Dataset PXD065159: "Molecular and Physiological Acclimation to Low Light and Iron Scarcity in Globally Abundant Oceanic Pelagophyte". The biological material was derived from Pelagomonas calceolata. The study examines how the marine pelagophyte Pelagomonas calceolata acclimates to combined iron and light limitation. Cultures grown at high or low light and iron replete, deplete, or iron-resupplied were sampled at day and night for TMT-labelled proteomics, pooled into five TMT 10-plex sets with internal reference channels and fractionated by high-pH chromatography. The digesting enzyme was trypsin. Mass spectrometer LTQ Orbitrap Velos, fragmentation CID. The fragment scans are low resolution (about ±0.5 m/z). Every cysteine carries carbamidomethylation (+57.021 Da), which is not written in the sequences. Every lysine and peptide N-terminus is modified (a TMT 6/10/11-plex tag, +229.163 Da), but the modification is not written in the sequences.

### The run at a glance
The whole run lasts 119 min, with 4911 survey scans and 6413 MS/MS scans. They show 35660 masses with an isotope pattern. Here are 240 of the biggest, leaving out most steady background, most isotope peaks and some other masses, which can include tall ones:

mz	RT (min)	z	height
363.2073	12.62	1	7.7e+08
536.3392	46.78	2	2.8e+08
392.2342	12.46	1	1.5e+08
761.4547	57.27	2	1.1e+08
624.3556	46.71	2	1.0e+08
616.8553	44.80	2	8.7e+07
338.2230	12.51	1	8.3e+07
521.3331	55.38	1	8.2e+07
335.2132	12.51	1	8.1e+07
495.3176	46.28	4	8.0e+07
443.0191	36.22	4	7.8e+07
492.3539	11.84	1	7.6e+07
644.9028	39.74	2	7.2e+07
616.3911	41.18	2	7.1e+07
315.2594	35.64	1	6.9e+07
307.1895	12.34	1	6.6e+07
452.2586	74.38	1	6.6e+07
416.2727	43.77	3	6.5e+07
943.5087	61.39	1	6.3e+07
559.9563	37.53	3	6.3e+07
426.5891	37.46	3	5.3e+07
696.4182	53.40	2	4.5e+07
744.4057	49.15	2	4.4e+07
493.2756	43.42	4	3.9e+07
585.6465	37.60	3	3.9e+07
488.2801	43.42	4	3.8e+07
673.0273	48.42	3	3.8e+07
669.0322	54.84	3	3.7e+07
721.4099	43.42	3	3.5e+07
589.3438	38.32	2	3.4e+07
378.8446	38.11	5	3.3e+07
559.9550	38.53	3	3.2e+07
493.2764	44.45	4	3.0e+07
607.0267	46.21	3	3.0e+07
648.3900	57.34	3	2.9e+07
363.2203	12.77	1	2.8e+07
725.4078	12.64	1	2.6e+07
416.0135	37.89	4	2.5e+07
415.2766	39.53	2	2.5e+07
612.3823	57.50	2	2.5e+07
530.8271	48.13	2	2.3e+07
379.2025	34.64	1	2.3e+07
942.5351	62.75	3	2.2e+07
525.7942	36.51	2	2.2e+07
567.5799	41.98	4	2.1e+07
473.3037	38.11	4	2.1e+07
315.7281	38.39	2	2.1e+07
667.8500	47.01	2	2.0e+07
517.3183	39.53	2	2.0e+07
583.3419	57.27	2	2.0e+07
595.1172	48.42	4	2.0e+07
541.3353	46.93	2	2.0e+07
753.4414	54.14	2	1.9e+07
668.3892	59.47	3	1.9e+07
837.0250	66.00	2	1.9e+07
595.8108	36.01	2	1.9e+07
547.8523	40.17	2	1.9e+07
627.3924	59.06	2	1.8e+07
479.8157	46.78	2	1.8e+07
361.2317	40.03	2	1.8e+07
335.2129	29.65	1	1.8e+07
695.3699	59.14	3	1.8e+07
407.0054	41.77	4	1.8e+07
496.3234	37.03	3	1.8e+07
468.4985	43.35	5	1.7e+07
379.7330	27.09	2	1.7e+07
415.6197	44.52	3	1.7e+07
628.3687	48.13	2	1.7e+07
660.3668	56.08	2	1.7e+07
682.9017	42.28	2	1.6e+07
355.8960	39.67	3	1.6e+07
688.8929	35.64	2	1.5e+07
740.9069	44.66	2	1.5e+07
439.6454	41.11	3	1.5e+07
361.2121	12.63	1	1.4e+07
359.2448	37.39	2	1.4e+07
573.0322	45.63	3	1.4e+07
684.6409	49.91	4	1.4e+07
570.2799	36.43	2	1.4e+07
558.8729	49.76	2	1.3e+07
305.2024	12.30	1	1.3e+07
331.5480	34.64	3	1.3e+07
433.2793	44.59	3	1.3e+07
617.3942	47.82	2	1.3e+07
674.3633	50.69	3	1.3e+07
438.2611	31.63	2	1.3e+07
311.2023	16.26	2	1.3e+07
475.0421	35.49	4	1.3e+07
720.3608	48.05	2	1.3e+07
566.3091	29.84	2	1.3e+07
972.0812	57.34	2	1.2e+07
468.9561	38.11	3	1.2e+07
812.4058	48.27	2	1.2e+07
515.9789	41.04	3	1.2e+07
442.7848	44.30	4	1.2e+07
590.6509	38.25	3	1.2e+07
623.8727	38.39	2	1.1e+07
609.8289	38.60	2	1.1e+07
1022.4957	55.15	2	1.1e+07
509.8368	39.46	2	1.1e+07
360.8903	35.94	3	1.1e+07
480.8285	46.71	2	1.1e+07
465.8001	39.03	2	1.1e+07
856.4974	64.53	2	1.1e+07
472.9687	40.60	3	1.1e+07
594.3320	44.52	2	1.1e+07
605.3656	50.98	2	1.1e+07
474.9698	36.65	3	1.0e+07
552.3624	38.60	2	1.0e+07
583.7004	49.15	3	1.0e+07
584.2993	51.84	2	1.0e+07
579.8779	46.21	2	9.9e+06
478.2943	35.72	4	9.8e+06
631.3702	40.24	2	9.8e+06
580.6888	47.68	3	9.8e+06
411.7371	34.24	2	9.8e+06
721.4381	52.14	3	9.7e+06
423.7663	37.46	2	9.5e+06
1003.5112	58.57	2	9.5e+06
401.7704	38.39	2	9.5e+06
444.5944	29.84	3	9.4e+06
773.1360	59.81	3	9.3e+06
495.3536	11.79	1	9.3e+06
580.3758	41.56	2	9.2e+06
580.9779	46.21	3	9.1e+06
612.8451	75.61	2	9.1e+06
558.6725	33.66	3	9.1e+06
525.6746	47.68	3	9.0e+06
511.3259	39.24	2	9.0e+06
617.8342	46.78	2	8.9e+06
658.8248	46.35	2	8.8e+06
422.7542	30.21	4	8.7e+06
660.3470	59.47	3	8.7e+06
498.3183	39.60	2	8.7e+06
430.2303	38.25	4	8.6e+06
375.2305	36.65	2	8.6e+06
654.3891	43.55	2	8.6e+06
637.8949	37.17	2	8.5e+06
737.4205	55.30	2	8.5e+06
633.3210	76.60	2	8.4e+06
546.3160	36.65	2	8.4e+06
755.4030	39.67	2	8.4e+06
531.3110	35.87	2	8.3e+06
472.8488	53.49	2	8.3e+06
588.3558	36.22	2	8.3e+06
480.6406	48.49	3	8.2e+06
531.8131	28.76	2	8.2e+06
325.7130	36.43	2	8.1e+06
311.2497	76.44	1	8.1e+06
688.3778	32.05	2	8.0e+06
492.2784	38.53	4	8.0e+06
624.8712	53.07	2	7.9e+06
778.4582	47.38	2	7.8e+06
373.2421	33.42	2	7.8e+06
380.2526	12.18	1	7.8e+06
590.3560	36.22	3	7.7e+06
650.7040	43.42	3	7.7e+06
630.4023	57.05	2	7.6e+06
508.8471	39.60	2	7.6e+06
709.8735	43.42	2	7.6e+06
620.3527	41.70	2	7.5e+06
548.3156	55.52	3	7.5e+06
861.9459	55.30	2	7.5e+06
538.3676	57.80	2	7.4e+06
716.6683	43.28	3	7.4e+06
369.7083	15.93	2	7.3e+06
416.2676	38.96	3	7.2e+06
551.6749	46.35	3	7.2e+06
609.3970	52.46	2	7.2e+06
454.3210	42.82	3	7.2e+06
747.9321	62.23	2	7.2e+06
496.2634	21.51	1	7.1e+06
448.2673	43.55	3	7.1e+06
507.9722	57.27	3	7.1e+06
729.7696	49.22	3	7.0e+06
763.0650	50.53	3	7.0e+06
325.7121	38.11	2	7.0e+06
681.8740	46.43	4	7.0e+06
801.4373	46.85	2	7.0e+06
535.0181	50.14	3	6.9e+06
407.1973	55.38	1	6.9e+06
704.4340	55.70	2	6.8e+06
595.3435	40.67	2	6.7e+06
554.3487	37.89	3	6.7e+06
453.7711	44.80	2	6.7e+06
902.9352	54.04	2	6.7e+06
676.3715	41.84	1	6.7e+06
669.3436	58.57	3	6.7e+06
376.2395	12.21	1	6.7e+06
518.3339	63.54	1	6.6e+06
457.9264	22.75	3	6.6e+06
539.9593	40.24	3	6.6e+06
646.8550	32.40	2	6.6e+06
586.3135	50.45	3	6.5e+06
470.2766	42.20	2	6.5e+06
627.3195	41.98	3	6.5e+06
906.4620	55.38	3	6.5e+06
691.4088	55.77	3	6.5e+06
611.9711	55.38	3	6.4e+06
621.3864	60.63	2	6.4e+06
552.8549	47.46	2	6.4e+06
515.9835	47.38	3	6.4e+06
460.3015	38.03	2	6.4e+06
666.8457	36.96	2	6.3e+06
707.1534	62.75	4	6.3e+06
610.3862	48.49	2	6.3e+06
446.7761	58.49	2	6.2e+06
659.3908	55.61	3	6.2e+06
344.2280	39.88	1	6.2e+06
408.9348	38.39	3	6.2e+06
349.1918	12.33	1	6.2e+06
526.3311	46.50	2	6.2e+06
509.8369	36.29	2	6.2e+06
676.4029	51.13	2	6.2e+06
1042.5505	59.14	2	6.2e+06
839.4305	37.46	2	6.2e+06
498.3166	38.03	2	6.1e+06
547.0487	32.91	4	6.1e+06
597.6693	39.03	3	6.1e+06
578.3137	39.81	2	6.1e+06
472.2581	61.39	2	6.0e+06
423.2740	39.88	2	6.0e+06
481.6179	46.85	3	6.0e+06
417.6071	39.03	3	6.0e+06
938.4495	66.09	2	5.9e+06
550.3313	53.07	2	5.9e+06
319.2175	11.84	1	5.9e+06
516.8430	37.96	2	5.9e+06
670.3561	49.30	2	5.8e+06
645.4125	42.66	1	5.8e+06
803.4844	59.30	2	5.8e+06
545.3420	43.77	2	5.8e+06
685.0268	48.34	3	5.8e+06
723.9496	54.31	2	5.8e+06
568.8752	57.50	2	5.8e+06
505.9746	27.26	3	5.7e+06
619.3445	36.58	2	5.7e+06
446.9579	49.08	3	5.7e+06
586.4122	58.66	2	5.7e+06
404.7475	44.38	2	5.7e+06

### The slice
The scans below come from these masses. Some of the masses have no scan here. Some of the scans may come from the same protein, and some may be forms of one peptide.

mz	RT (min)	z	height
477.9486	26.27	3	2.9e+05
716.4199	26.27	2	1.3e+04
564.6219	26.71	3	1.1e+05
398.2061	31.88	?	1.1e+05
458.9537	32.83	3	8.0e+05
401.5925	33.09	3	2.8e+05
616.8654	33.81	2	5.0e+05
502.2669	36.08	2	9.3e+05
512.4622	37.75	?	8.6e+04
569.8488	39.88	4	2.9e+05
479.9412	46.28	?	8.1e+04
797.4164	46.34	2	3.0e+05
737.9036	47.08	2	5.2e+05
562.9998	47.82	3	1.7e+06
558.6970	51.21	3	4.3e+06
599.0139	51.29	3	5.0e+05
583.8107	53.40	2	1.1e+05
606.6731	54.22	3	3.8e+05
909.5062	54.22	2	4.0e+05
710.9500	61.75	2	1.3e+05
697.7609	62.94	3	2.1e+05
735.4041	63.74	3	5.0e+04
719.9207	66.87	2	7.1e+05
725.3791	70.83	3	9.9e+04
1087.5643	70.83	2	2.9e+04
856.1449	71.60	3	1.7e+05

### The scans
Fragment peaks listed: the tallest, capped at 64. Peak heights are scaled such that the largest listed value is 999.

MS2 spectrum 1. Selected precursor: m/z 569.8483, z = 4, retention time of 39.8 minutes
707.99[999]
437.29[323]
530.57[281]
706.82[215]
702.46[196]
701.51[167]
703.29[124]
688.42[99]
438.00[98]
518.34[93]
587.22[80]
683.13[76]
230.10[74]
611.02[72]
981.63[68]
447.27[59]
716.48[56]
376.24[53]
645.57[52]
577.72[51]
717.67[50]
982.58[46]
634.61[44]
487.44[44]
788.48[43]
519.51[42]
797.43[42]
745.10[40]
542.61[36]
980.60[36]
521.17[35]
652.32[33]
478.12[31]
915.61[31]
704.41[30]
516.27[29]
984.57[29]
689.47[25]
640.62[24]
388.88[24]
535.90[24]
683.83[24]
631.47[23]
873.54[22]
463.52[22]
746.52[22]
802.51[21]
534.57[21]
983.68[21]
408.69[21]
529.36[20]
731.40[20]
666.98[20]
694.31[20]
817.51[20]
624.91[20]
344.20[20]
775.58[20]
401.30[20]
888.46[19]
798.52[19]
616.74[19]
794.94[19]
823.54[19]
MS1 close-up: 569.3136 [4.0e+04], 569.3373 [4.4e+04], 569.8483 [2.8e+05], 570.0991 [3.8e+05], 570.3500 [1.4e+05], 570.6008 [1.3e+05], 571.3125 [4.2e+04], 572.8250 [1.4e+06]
Peptide: NKGDASKAEGLAAK, probability 99%
Identified fragments:
ion	m/z
b1+	344.20
y1+	376.24
b4++	437.29
y2+	447.27
b6++	516.27
y3+	518.34
y3+ iso1	519.51
b9+++	530.57
b11+++	587.22
y4+	631.47
y9++	666.98
y5+	688.42
y5+ iso1	689.47
b2+	701.51
y10++	702.46
y12++	788.48
y6+	817.51
b4+	873.54
y7+	888.46
b12++	915.61

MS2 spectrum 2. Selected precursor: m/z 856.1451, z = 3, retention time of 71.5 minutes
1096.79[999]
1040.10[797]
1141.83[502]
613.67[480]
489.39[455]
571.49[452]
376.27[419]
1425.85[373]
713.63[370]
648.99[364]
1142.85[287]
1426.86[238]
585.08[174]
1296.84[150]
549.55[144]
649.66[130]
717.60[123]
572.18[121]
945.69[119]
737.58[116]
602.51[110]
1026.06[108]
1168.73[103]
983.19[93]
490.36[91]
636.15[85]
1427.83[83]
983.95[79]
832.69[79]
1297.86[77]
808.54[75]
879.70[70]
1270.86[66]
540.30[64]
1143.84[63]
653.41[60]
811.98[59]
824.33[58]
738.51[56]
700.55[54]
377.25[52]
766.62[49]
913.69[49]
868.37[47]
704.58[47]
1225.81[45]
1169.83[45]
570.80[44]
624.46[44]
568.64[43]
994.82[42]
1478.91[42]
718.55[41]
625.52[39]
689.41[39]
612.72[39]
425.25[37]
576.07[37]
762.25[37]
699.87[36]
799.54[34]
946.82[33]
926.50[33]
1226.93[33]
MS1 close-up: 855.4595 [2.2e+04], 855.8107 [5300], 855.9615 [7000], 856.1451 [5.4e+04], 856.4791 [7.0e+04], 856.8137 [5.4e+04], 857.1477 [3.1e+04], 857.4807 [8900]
Peptide: no confident match

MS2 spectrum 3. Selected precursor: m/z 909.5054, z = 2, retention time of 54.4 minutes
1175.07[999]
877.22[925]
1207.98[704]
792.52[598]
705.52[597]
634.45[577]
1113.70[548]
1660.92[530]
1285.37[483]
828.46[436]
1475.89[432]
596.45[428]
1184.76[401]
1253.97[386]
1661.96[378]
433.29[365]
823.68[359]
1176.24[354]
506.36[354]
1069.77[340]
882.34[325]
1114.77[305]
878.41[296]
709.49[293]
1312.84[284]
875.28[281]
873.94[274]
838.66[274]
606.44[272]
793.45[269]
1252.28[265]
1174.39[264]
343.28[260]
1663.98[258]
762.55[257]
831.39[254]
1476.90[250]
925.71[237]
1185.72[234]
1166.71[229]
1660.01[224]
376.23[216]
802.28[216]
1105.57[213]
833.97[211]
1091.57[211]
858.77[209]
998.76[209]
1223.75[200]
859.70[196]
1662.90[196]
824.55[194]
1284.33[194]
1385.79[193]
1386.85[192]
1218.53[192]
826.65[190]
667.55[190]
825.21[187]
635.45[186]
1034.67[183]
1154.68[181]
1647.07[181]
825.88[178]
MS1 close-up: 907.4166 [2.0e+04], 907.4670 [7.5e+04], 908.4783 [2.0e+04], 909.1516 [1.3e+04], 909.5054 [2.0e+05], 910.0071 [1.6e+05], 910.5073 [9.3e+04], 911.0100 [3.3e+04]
Peptide: LYQASTSELYGK, probability 99%
Identified fragments:
ion	m/z
b1+	343.28
y1+	376.23
y2+	433.29
b2+	506.36
y3+	596.45
a3+	606.44
b3+	634.45
b3+ iso1	635.45
b4+	705.52
y4+	709.49
b5+	792.52
b5+ iso1	793.45
y5+	838.66
y6+	925.71
b8-H2O+	1091.57
y8+	1113.70
y8+ iso1	1114.77
y9-H2O+	1166.71
y9+	1184.76
y9+ iso1	1185.72
y10+	1312.84
b10+	1385.79
b10+ iso1	1386.85
y11+	1475.89
y11+ iso1	1476.90

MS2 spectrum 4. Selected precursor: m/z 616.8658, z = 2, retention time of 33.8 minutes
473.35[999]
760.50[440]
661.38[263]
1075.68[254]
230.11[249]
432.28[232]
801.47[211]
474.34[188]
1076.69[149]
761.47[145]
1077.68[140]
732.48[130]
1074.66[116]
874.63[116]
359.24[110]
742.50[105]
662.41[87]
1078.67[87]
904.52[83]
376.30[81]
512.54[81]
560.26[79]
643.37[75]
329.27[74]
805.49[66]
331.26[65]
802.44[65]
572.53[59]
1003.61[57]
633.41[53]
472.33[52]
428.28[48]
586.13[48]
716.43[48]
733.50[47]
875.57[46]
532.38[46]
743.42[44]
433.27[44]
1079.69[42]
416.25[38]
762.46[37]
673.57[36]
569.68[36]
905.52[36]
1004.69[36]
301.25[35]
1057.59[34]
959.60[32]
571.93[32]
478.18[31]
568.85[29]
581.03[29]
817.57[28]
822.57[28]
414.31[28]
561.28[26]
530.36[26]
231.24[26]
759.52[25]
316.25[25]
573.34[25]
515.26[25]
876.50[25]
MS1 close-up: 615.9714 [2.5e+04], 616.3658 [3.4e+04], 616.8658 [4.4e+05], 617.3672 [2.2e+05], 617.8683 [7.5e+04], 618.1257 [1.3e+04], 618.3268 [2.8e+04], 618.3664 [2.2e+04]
Peptide: EGGSTVPK, probability 99%
Identified fragments:
ion	m/z
a1+	331.26
b1+	359.24
y1+	376.30
b2+	416.25
y2+	473.35
y2+ iso1	474.34
b4+	560.26
b4+ iso1	561.28
y3+	572.53
y3+ iso1	573.34
a5+	633.41
b5-H2O+	643.37
b5+	661.38
b5+ iso1	662.41
y4+	673.57
a6+	732.48
y5-H2O+ or b6-H2O+	742.50
y5+	760.50
y5+ iso1	761.47
y6+	817.57
y7+	874.63
y7+ iso1	875.57

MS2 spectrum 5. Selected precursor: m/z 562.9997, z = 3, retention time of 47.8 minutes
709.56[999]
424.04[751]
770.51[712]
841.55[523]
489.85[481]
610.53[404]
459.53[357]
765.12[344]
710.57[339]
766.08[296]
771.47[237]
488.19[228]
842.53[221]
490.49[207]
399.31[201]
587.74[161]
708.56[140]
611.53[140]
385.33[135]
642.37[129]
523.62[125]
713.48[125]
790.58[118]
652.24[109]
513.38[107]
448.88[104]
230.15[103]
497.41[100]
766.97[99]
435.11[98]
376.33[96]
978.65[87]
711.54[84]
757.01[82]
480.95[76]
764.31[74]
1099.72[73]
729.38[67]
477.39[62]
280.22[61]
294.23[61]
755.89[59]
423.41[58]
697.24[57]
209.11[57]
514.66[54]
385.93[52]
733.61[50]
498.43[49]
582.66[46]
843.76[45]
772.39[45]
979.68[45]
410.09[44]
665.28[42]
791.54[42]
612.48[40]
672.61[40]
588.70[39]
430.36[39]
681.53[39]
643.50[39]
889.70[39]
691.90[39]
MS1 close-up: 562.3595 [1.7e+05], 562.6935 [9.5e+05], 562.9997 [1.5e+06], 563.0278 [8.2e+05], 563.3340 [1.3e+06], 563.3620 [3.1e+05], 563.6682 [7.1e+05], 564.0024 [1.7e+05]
Peptide: GPLLVHAGAEQLPR, probability 99%
Identified fragments:
ion	m/z
y3+	385.33
y7++	385.93
b6++	424.04
b7++	459.53
y9-H2O++	480.95
b8++	488.19
y9++	489.85
b3+	497.41
y4+	513.38
b9++	523.62
b10++ or y11-NH3++	587.74
b4+	610.53
b4+ iso1	611.53
y5+	642.37
y5+ iso1	643.50
b11++ or y12++	652.24
a5+	681.53
b12++	708.56
b5+	709.56
b5+ iso1	710.57
y6+	713.48
b13++	757.01
y7+	770.51
y7+ iso1	771.47
y8+	841.55
y8+ iso1	842.53
y9+	978.65
y9+ iso1	979.68

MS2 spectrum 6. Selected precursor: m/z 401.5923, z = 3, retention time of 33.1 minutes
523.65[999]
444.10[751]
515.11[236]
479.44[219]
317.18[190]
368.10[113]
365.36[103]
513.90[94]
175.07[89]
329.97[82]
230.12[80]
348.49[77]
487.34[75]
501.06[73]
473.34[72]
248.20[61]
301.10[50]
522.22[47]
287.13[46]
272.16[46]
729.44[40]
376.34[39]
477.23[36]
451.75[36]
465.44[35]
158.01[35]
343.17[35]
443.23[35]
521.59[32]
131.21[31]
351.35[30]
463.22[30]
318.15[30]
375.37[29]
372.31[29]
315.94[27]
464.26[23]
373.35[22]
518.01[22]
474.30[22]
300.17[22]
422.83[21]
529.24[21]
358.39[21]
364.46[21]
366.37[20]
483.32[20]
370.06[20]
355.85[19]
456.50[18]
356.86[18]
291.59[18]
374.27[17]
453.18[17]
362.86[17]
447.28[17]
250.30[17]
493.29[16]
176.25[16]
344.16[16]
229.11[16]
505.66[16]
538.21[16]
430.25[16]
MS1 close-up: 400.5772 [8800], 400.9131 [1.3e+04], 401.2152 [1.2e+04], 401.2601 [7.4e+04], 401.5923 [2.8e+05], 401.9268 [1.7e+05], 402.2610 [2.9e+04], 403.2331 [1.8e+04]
Peptide: AAKLDAR, probability 40%; AKLDAAR, probability 20%; something unlisted, probability 40%
Identified fragments, taking the likeliest candidate:
ion	m/z
y1+	175.07
b1+	301.10
y3-H2O+	343.17
b3++	365.36
b2+	372.31
y6++	451.75
b5++	479.44
b6++	515.11
b3+	729.44

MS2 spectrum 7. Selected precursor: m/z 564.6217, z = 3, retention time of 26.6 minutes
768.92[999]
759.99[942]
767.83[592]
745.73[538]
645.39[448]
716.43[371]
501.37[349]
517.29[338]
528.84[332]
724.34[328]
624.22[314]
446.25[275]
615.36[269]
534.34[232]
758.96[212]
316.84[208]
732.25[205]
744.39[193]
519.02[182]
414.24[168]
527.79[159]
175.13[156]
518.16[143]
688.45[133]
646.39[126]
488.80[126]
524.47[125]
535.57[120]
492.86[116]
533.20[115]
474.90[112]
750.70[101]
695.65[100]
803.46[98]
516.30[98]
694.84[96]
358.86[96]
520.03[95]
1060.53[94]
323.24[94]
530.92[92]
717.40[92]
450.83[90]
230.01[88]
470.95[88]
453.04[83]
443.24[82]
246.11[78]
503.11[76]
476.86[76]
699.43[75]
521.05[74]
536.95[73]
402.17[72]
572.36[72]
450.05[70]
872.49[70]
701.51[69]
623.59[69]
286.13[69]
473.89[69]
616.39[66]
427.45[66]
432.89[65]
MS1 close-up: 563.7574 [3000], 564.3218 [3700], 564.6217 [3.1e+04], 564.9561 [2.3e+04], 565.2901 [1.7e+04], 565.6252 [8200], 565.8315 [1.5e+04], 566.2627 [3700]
Peptide: SEAQASQEATRER, probability 99%
Identified fragments:
ion	m/z
y1+	175.13
y2-H2O+	286.13
y5++	316.84
b5++	358.86
b6++	402.17
y3-NH3+	443.24
b2+	446.25
y8++	488.80
b3+	517.29
b3+ iso1	518.16
y9++	524.47
b8++	530.92
y11++	624.22
b4+	645.39
b4+ iso1	646.39
y12++	688.45
b11++	694.84
b5-NH3+	699.43
b5+	716.43
b5+ iso1	717.40
y6-NH3+	744.39
b6+	803.46
y7-NH3+	872.49
b8+	1060.53

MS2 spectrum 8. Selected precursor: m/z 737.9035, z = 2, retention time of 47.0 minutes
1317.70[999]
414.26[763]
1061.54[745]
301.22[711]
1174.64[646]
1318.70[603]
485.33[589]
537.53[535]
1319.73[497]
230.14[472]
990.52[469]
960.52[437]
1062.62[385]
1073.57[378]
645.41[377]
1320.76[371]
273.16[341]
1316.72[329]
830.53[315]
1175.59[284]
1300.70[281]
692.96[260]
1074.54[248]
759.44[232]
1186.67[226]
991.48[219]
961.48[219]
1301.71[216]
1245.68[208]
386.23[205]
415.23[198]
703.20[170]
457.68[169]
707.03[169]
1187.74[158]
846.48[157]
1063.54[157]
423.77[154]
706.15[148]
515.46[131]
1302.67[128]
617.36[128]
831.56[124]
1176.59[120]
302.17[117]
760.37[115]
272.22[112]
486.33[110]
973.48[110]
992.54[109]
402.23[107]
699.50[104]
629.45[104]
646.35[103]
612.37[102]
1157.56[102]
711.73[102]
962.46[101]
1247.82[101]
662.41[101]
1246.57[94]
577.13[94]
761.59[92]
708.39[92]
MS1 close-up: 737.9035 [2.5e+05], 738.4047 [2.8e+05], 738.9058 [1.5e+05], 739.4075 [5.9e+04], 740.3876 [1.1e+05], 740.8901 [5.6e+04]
Peptide: ALACNSNLLNR, probability 99%
Identified fragments:
ion	m/z
y2-NH3+	272.22
a1+	273.16
b1+	301.22
a2+	386.23
y3+	402.23
b2+	414.26
b2+ iso1	415.23
b3+	485.33
b3+ iso1	486.33
y4+	515.46
y5-NH3+	612.37
a4+	617.36
y5+	629.45
b4+	645.41
b4+ iso1	646.35
b5+	759.44
b5+ iso1	760.37
y7+	830.53
y7+ iso1	831.56
b6+	846.48
b7+	960.52
b7+ iso1	961.48
y8-NH3+	973.48
y8+	990.52
y8+ iso1	991.48
y9+	1061.54
y9+ iso1	1062.62
b8+	1073.57
b8+ iso1	1074.54
y10-NH3+	1157.56
y10+	1174.64
y10+ iso1	1175.59
b9+	1186.67
b9+ iso1	1187.74
b10+	1300.70
b10+ iso1	1301.71

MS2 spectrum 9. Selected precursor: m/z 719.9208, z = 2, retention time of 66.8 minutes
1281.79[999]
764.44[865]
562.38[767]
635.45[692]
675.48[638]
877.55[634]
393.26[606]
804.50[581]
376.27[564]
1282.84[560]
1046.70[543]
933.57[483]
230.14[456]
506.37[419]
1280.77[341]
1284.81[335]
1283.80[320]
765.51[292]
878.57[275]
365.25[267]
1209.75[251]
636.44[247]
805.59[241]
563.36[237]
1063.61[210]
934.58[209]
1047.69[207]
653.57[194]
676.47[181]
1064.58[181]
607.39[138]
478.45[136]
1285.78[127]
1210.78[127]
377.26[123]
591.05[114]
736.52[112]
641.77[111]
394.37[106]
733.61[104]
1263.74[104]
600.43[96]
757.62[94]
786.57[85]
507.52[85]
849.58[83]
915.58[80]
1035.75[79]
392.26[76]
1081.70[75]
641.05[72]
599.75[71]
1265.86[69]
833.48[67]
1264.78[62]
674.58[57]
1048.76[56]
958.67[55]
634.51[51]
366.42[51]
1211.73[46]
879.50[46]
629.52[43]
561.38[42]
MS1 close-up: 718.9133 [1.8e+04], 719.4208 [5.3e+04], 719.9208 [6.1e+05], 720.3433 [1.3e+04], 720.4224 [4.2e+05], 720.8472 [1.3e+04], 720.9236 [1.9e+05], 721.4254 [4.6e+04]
Peptide: YLEELWK, probability 99%
Identified fragments:
ion	m/z
a1+	365.25
y1+	376.27
y1+ iso1	377.26
b1+	393.26
b1+ iso1	394.37
a2+	478.45
b2+	506.37
b2+ iso1	507.52
y2+	562.38
y2+ iso1	563.36
a3+	607.39
b3+	635.45
b3+ iso1	636.44
y3+	675.48
y3+ iso1	676.47
b4+	764.44
b4+ iso1	765.51
y4-H2O+	786.57
y4+	804.50
y4+ iso1	805.59
b5+	877.55
b5+ iso1	878.57
y5-H2O+	915.58
y5+	933.57
y5+ iso1	934.58
a6+	1035.75
y6+	1046.70
y6+ iso1	1047.69
b6+	1063.61

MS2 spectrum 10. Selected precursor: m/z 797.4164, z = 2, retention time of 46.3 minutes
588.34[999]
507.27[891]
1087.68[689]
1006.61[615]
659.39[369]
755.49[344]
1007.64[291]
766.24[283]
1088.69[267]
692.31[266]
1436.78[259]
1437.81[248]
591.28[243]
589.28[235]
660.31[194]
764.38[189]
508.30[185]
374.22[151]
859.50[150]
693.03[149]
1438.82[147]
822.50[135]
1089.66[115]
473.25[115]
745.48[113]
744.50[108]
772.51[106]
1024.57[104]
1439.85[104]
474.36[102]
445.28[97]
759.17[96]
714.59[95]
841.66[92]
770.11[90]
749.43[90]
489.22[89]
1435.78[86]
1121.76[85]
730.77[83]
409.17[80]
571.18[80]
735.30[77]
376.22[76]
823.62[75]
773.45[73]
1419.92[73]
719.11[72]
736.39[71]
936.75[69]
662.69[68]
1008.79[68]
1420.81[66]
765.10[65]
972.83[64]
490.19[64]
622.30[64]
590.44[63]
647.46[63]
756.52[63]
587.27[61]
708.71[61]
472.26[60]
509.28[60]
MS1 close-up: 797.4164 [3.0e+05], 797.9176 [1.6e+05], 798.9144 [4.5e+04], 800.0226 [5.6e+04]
Peptide: GSVDAISIDSTGSR, probability 99%
Identified fragments:
ion	m/z
b2+	374.22
a3+	445.28
b3+	473.25
y5-H2O+	489.22
y5+	507.27
y5+ iso1	508.30
b4+	588.34
b4+ iso1	589.28
y6+	622.30
b5+	659.39
b5+ iso1	660.31
y7+	735.30
a6+	744.50
b6+	772.51
y8+	822.50
y8+ iso1	823.62
b7+	859.50
y10+	1006.61
y10+ iso1	1007.64
b9+	1087.68
b9+ iso1	1088.69
b13+	1419.92
b13+ iso1	1420.81

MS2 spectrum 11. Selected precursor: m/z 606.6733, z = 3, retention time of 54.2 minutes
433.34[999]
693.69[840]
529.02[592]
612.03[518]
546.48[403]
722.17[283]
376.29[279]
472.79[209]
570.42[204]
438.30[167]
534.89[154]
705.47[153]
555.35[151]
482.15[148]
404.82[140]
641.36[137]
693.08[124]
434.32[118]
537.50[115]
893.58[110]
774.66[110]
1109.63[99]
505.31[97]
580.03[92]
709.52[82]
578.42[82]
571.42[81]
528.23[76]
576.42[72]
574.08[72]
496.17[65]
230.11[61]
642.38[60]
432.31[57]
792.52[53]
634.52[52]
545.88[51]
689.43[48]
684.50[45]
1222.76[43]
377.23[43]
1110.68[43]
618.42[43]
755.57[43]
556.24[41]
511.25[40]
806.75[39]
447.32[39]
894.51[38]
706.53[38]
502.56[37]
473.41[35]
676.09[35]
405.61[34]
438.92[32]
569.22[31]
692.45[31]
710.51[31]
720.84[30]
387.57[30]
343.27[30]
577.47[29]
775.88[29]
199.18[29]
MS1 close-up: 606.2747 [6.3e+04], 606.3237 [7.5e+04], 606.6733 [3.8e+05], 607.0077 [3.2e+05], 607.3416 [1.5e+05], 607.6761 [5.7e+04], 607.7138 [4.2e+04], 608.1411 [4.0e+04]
The same neutral mass as scan 3, in a different charge state and at about the same time. The peaks in common include that scan's b1+, b3+, b4+, b5+, y1+, y2+ and y4+.
Peptide: LYQASTSELYGK, probability 99%
Identified fragments:
ion	m/z
b1+	343.27
y1+	376.29
y1+ iso1	377.23
y2+	433.34
y2+ iso1	434.32
b6-H2O++	438.30
b6++	447.32
b8-H2O++	546.48
b8++	555.35
y3-H2O+	578.42
b9++	612.03
b3+	634.52
b10-H2O++	684.50
y4-NH3+	692.45
b10++	693.69
b4+	705.47
b4+ iso1	706.53
y4+	709.52
y4+ iso1	710.51
b11++	722.17
b5+	792.52
b6+	893.58
b6+ iso1	894.51
b8+	1109.63
b8+ iso1	1110.68
b9+	1222.76

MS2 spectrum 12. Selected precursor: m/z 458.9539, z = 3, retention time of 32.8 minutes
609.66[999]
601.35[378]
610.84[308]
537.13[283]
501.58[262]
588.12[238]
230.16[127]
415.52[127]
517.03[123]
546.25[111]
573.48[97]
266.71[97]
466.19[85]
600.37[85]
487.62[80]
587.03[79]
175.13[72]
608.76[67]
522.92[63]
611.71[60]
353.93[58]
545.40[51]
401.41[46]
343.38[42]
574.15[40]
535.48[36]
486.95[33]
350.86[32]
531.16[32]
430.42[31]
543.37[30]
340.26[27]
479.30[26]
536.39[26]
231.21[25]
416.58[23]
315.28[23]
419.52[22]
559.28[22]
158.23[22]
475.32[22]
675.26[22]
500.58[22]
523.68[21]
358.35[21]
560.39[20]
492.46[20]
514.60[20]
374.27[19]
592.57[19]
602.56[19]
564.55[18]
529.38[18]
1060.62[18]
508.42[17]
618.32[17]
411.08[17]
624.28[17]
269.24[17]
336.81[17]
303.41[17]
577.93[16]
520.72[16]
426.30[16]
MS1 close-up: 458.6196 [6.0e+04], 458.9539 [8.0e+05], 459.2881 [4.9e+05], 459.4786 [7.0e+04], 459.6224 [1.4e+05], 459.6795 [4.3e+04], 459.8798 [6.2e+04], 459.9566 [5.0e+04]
Peptide: IKETAAQR, probability 99%
Identified fragments:
ion	m/z
y1+	175.13
a1+	315.28
b1+	343.38
b2++	350.86
b3++	415.52
b4++	466.19
b5++	501.58
y7++	517.03
b6++	537.13
y5+	546.25
b7++	601.35
y6+	675.26

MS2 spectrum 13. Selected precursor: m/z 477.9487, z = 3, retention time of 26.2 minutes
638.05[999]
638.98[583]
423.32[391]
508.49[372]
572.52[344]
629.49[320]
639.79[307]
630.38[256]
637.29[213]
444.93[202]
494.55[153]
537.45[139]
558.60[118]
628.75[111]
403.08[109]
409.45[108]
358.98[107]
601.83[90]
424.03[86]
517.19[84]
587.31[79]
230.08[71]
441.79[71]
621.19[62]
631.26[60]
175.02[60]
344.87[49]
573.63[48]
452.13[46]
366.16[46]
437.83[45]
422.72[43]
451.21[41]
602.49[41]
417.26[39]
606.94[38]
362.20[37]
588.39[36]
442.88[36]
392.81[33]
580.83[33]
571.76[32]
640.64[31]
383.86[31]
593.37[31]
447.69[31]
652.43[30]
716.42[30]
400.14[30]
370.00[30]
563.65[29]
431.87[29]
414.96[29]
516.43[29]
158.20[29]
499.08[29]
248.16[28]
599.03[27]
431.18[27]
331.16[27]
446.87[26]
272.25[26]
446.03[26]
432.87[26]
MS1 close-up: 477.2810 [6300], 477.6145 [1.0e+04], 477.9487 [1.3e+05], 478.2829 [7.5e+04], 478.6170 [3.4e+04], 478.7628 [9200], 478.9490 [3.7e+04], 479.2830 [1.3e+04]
Peptide: EKEAVQNR, probability 95%
Identified fragments:
ion	m/z
y1+	175.02
y3+	417.26
b3++	423.32
b5++	508.49
y4+	516.43
y7++	537.45
b6++	572.52
y5+	587.31
y5+ iso1	588.39
b7++	629.49

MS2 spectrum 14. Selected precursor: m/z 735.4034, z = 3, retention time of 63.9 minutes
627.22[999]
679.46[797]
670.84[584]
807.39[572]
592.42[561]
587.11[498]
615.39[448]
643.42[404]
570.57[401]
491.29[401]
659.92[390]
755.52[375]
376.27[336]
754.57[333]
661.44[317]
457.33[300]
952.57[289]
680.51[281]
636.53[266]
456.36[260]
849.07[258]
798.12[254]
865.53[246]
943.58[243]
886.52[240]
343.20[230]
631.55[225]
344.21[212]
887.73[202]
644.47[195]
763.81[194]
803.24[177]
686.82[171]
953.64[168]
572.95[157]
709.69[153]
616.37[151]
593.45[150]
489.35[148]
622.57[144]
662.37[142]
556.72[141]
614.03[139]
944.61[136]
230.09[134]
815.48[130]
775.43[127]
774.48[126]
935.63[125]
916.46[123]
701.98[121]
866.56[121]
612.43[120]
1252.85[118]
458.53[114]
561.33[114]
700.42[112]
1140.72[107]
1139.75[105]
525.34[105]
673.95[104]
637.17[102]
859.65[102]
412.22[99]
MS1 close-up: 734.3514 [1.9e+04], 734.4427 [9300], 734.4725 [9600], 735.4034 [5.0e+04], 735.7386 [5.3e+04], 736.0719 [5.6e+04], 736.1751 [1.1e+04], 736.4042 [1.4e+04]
Peptide: NVGDLSAGPVLSWSTDK, probability 99%
Identified fragments:
ion	m/z
y1+	376.27
y2+	491.29
b10-H2O++	561.33
b10++	570.57
y3+	592.42
y3+ iso1	593.45
b4+	615.39
b4+ iso1	616.37
y9-H2O++	622.57
b11++	627.22
y9++	631.55
y10++	659.92
b12-H2O++ or y4-H2O+	661.44
b12++	670.84
y4+	679.46
y4+ iso1	680.51
b13-H2O++	754.57
b13++	763.81
b14-H2O++	798.12
b14++	807.39
b6+	815.48
y5+	865.53
y5+ iso1	866.56
b7+	886.52
b8+	943.58
b8+ iso1	944.61
y6+	952.57
y6+ iso1	953.64
b10+	1139.75
b11+	1252.85

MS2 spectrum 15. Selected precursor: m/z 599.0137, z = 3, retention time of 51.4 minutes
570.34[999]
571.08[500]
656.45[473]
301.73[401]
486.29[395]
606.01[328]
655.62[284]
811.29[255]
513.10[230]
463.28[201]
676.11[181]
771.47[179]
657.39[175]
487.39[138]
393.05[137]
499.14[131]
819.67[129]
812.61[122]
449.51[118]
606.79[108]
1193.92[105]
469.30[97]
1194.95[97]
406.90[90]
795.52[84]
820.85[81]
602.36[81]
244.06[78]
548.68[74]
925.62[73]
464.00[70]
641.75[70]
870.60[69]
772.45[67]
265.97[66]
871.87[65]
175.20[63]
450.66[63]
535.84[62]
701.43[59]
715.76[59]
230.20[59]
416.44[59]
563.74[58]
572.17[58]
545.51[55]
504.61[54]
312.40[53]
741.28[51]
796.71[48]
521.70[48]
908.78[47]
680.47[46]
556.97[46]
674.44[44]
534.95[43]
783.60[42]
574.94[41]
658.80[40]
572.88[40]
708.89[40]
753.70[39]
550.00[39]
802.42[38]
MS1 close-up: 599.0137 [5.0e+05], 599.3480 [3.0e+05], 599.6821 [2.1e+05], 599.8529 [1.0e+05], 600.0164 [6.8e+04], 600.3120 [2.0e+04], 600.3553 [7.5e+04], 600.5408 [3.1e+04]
Peptide: TRDPLLVDAVPVDR, probability 99%
Identified fragments:
ion	m/z
y1+	175.20
b3++	301.73
b5++	406.90
b6++	463.28
y4-NH3+ or b2-H2O+	469.30
y4+	486.29
b7++	513.10
b8++	570.34
b3+	602.36
b9++	606.01
b10++	655.62
y6+	656.45
y6+ iso1	657.39
b12++	753.70
y7+	771.47
y7+ iso1	772.45
b5-NH3+	795.52
b5-NH3+ iso1	796.71
b13++	811.29
b5+	812.61
y8+	870.60
b6+	925.62

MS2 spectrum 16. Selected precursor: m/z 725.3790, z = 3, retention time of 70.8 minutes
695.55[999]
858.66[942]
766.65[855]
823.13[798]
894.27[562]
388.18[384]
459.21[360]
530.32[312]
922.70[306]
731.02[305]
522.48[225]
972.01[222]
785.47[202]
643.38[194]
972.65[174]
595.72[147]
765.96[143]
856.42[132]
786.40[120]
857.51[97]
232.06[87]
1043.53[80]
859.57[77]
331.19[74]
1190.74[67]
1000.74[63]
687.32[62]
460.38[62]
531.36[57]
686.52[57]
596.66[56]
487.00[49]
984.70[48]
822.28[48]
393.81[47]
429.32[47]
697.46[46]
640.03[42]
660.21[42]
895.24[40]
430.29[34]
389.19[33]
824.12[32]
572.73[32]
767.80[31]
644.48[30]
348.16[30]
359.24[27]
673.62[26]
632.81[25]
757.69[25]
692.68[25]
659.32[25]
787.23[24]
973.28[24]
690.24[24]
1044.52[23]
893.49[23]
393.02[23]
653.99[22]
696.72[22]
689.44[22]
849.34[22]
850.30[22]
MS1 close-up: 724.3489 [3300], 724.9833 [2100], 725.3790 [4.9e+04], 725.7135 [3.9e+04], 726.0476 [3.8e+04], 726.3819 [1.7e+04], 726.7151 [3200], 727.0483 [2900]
Peptide: EAPCVADAFQAAALAAGVGR, probability 99%
Identified fragments:
ion	m/z
y2+	232.06
b1+	359.24
y4+	388.18
y4+ iso1	389.19
y5+	459.21
y5+ iso1	460.38
b8++	522.48
y6+	530.32
y6+ iso1	531.36
b9++	595.72
y7+	643.38
y7+ iso1	644.48
b4+	687.32
b11++	695.55
y8-NH3+	697.46
b12++	731.02
b13++	766.65
y9+	785.47
b14++	823.13
y10+	856.42
b15++	858.66
b16++	894.27
b17++	922.70
b18++	972.01
y11+	984.70
b8+	1043.53
b8+ iso1	1044.52

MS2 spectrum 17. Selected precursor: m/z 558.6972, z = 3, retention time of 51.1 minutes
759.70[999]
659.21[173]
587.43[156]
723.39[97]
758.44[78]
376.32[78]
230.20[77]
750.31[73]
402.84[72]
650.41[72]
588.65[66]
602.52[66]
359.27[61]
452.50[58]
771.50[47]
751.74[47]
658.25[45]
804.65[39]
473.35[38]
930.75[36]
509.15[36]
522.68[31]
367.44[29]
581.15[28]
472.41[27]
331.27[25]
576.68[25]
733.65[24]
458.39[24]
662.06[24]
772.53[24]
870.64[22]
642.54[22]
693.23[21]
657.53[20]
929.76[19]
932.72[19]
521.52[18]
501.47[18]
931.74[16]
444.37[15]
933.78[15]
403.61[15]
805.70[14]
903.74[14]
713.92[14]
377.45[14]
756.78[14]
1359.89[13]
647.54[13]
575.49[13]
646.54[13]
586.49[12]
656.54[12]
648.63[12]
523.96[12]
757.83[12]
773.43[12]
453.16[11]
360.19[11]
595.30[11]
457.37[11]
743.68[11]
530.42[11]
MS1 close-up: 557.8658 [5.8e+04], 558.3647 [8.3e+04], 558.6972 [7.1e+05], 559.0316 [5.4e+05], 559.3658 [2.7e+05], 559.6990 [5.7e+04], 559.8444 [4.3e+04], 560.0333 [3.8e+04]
Peptide: EIDALVAKK, probability 99%
Identified fragments:
ion	m/z
a1+	331.27
y2++	367.44
y1+	376.32
y1+ iso1	377.45
y3++	402.84
y4++	452.50
b2+	472.41
y5++	509.15
b3+	587.43
y2+	733.65
b5+	771.50
b5+ iso1	772.53
y3+	804.65
y3+ iso1	805.70
b6+	870.64
y4+	903.74

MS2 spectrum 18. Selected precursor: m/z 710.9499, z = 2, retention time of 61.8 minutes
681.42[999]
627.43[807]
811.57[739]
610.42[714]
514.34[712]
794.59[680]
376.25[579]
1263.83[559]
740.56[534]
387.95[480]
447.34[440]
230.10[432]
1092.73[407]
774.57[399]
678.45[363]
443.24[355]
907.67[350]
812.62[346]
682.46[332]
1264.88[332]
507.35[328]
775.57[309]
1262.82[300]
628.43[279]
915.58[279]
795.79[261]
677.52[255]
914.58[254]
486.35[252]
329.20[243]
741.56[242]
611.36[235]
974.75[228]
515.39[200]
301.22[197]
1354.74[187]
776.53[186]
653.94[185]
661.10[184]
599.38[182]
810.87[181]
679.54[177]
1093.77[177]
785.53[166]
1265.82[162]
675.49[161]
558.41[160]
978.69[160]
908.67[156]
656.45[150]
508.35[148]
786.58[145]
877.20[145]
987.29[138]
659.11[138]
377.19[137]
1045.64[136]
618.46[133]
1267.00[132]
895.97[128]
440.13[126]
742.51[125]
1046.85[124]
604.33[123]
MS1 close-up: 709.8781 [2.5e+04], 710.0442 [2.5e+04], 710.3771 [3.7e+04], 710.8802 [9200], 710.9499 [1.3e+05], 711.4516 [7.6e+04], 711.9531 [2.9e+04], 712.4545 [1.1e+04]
Peptide: VNALLAYAK, probability 99%
Identified fragments:
ion	m/z
a1+	301.22
b1+	329.20
y1+	376.25
y1+ iso1	377.19
b2+	443.24
y2+	447.34
a3+	486.35
b3+	514.34
b3+ iso1	515.39
y3+	610.42
y3+ iso1	611.36
b4+	627.43
b4+ iso1	628.43
y4+	681.42
y4+ iso1	682.46
b5+	740.56
b5+ iso1	741.56
y5+	794.59
b6+	811.57
b6+ iso1	812.62
y6+	907.67
y6+ iso1	908.67
b7+	974.75
y7+	978.69
b8+	1045.64
y8+	1092.73
y8+ iso1	1093.77

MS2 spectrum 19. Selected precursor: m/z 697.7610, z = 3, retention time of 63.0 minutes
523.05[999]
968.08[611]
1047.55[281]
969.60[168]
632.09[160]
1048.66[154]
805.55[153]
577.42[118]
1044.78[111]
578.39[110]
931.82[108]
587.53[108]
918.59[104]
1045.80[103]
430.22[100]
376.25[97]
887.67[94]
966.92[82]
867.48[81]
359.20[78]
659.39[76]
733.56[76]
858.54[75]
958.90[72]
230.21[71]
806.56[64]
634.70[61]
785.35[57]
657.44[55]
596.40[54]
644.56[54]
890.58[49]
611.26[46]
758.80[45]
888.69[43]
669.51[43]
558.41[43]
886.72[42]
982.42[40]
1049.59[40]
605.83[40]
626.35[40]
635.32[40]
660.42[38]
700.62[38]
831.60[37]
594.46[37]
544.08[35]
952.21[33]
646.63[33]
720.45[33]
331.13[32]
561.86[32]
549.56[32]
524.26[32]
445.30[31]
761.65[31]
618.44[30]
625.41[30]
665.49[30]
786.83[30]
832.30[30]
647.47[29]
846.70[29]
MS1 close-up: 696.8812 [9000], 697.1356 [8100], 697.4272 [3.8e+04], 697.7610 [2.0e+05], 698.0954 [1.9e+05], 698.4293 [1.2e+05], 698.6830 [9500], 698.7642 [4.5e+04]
Peptide: EAFDLLEPTLKK, probability 99%
Identified fragments:
ion	m/z
b1+	359.20
y1+	376.25
b2+	430.22
y5++	523.05
b3+	577.42
y6++	587.53
y8++	700.62
y2+	733.56
b5+	805.55
b5+ iso1	806.56
y10++	831.60
y3+	846.70
y11++	867.48
b6+	918.59
y5+	1044.78
b7+	1047.55
b7+ iso1	1048.66

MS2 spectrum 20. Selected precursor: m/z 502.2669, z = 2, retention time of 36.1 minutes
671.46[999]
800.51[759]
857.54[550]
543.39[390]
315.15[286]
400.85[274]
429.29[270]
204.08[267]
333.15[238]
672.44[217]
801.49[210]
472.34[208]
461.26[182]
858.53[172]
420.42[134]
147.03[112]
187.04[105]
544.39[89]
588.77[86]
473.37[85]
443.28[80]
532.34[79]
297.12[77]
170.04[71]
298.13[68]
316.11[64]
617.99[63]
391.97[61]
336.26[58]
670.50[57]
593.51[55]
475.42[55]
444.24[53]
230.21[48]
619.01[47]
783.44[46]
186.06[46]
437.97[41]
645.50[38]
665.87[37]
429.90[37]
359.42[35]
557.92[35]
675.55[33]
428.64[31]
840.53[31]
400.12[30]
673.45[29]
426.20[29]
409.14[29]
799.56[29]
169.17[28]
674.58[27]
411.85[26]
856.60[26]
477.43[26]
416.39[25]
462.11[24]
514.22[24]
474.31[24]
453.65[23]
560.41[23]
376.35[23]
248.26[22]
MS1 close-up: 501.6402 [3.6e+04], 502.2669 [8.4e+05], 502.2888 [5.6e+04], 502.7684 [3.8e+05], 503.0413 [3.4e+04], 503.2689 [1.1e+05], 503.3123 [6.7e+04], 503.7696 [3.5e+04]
Peptide: EIAQEGQ, probability 99%
Identified fragments:
ion	m/z
y1+	147.03
y2-NH3+	187.04
y2+	204.08
y3-H2O+	315.15
y3+	333.15
y4-H2O+	443.28
y4+	461.26
y4+ iso1	462.11
b2+	472.34
b2+ iso1	473.37
y5-H2O+	514.22
y5+	532.34
b3+	543.39
b3+ iso1	544.39
b4+	671.46
b4+ iso1	672.44
b5-NH3+	783.44
b5+	800.51
b5+ iso1	801.49
b6-NH3+	840.53
b6+	857.54
b6+ iso1	858.53

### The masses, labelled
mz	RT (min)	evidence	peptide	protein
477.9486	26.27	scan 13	EKEAVQNR	Uncharacterized protein (A0A8J2SE92)
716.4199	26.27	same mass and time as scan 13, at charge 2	EKEAVQNR	Uncharacterized protein (A0A8J2SE92)
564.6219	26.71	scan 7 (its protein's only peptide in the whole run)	SEAQASQEATRER	Uncharacterized protein (A0A8J2X3G0) (rests on one peptide)
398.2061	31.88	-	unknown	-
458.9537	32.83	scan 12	IKETAAQR	Aldehyde dehydrogenase domain-containing protein (A0A8J2SKN3)
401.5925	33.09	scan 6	AAKLDAR (only a guess)	-
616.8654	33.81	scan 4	EGGSTVPK	PWWP domain-containing protein (A0A8J2WU54)
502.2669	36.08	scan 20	EIAQEGQ	GDP-mannose 4,6-dehydratase (A0A8J2WW38)
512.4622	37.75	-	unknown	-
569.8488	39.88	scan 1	NKGDASKAEGLAAK	Uncharacterized protein (A0A8J2SE92)
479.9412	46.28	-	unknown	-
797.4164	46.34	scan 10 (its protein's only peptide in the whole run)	GSVDAISIDSTGSR	Small-subunit processome Utp12 domain-containing protein (A0A6S8UVG6) (rests on one peptide)
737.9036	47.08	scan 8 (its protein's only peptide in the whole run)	ALACNSNLLNR	isoleucine--tRNA ligase (A0A7S3ZN01) (rests on one peptide)
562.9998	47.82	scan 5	GPLLVHAGAEQLPR	Large ribosomal subunit protein uL4 C-terminal domain-containing protein (A0A8J2SYK0)
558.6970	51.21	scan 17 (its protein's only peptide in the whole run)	EIDALVAKK	Ribosome recycling factor domain-containing protein (A0A7S3ZZ80) (rests on one peptide)
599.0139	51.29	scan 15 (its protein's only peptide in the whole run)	TRDPLLVDAVPVDR	V-type proton ATPase subunit C (A0A7S4A3N2) (rests on one peptide)
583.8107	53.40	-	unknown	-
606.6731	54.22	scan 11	LYQASTSELYGK	GDP-mannose 4,6-dehydratase (A0A8J2WW38)
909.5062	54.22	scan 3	LYQASTSELYGK	GDP-mannose 4,6-dehydratase (A0A8J2WW38)
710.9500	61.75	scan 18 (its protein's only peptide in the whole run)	VNALLAYAK	Dienelactone hydrolase domain-containing protein (A0A8J2SQK2) (rests on one peptide)
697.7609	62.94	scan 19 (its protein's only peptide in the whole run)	EAFDLLEPTLKK	6-phosphogluconate dehydrogenase, decarboxylating (A0A7S4A740) (rests on one peptide)
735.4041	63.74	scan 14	NVGDLSAGPVLSWSTDK	Aldehyde dehydrogenase domain-containing protein (A0A8J2SKN3)
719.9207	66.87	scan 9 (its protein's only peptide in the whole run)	YLEELWK	Ribosomal protein L15 (A0A8J2X0T5) (rests on one peptide)
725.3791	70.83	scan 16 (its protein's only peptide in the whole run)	EAPCVADAFQAAALAAGVGR	Uncharacterized protein (A0A7S4EDV8) (rests on one peptide)
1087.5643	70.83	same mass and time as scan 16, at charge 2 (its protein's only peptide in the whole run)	EAPCVADAFQAAALAAGVGR	Uncharacterized protein (A0A7S4EDV8) (rests on one peptide)
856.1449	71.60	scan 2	unknown	-

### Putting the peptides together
- Scans 1 and 13: 2 peptides of Uncharacterized protein (PECAL_1P02740, A0A8J2SE92). These scans cover residues 59-66 and 196-209 of its 278 residues.
- Scans 3, 11 and 20: 2 peptides of GDP-mannose 4,6-dehydratase (PECAL_2P28640, A0A8J2WW38). These scans cover residues 135-146 and 357-363 of its 363 residues.
- Scans 12 and 14: 2 peptides of Aldehyde dehydrogenase domain-containing protein (PECAL_2P12820, A0A8J2SKN3). These scans cover residues 349-373 of its 549 residues.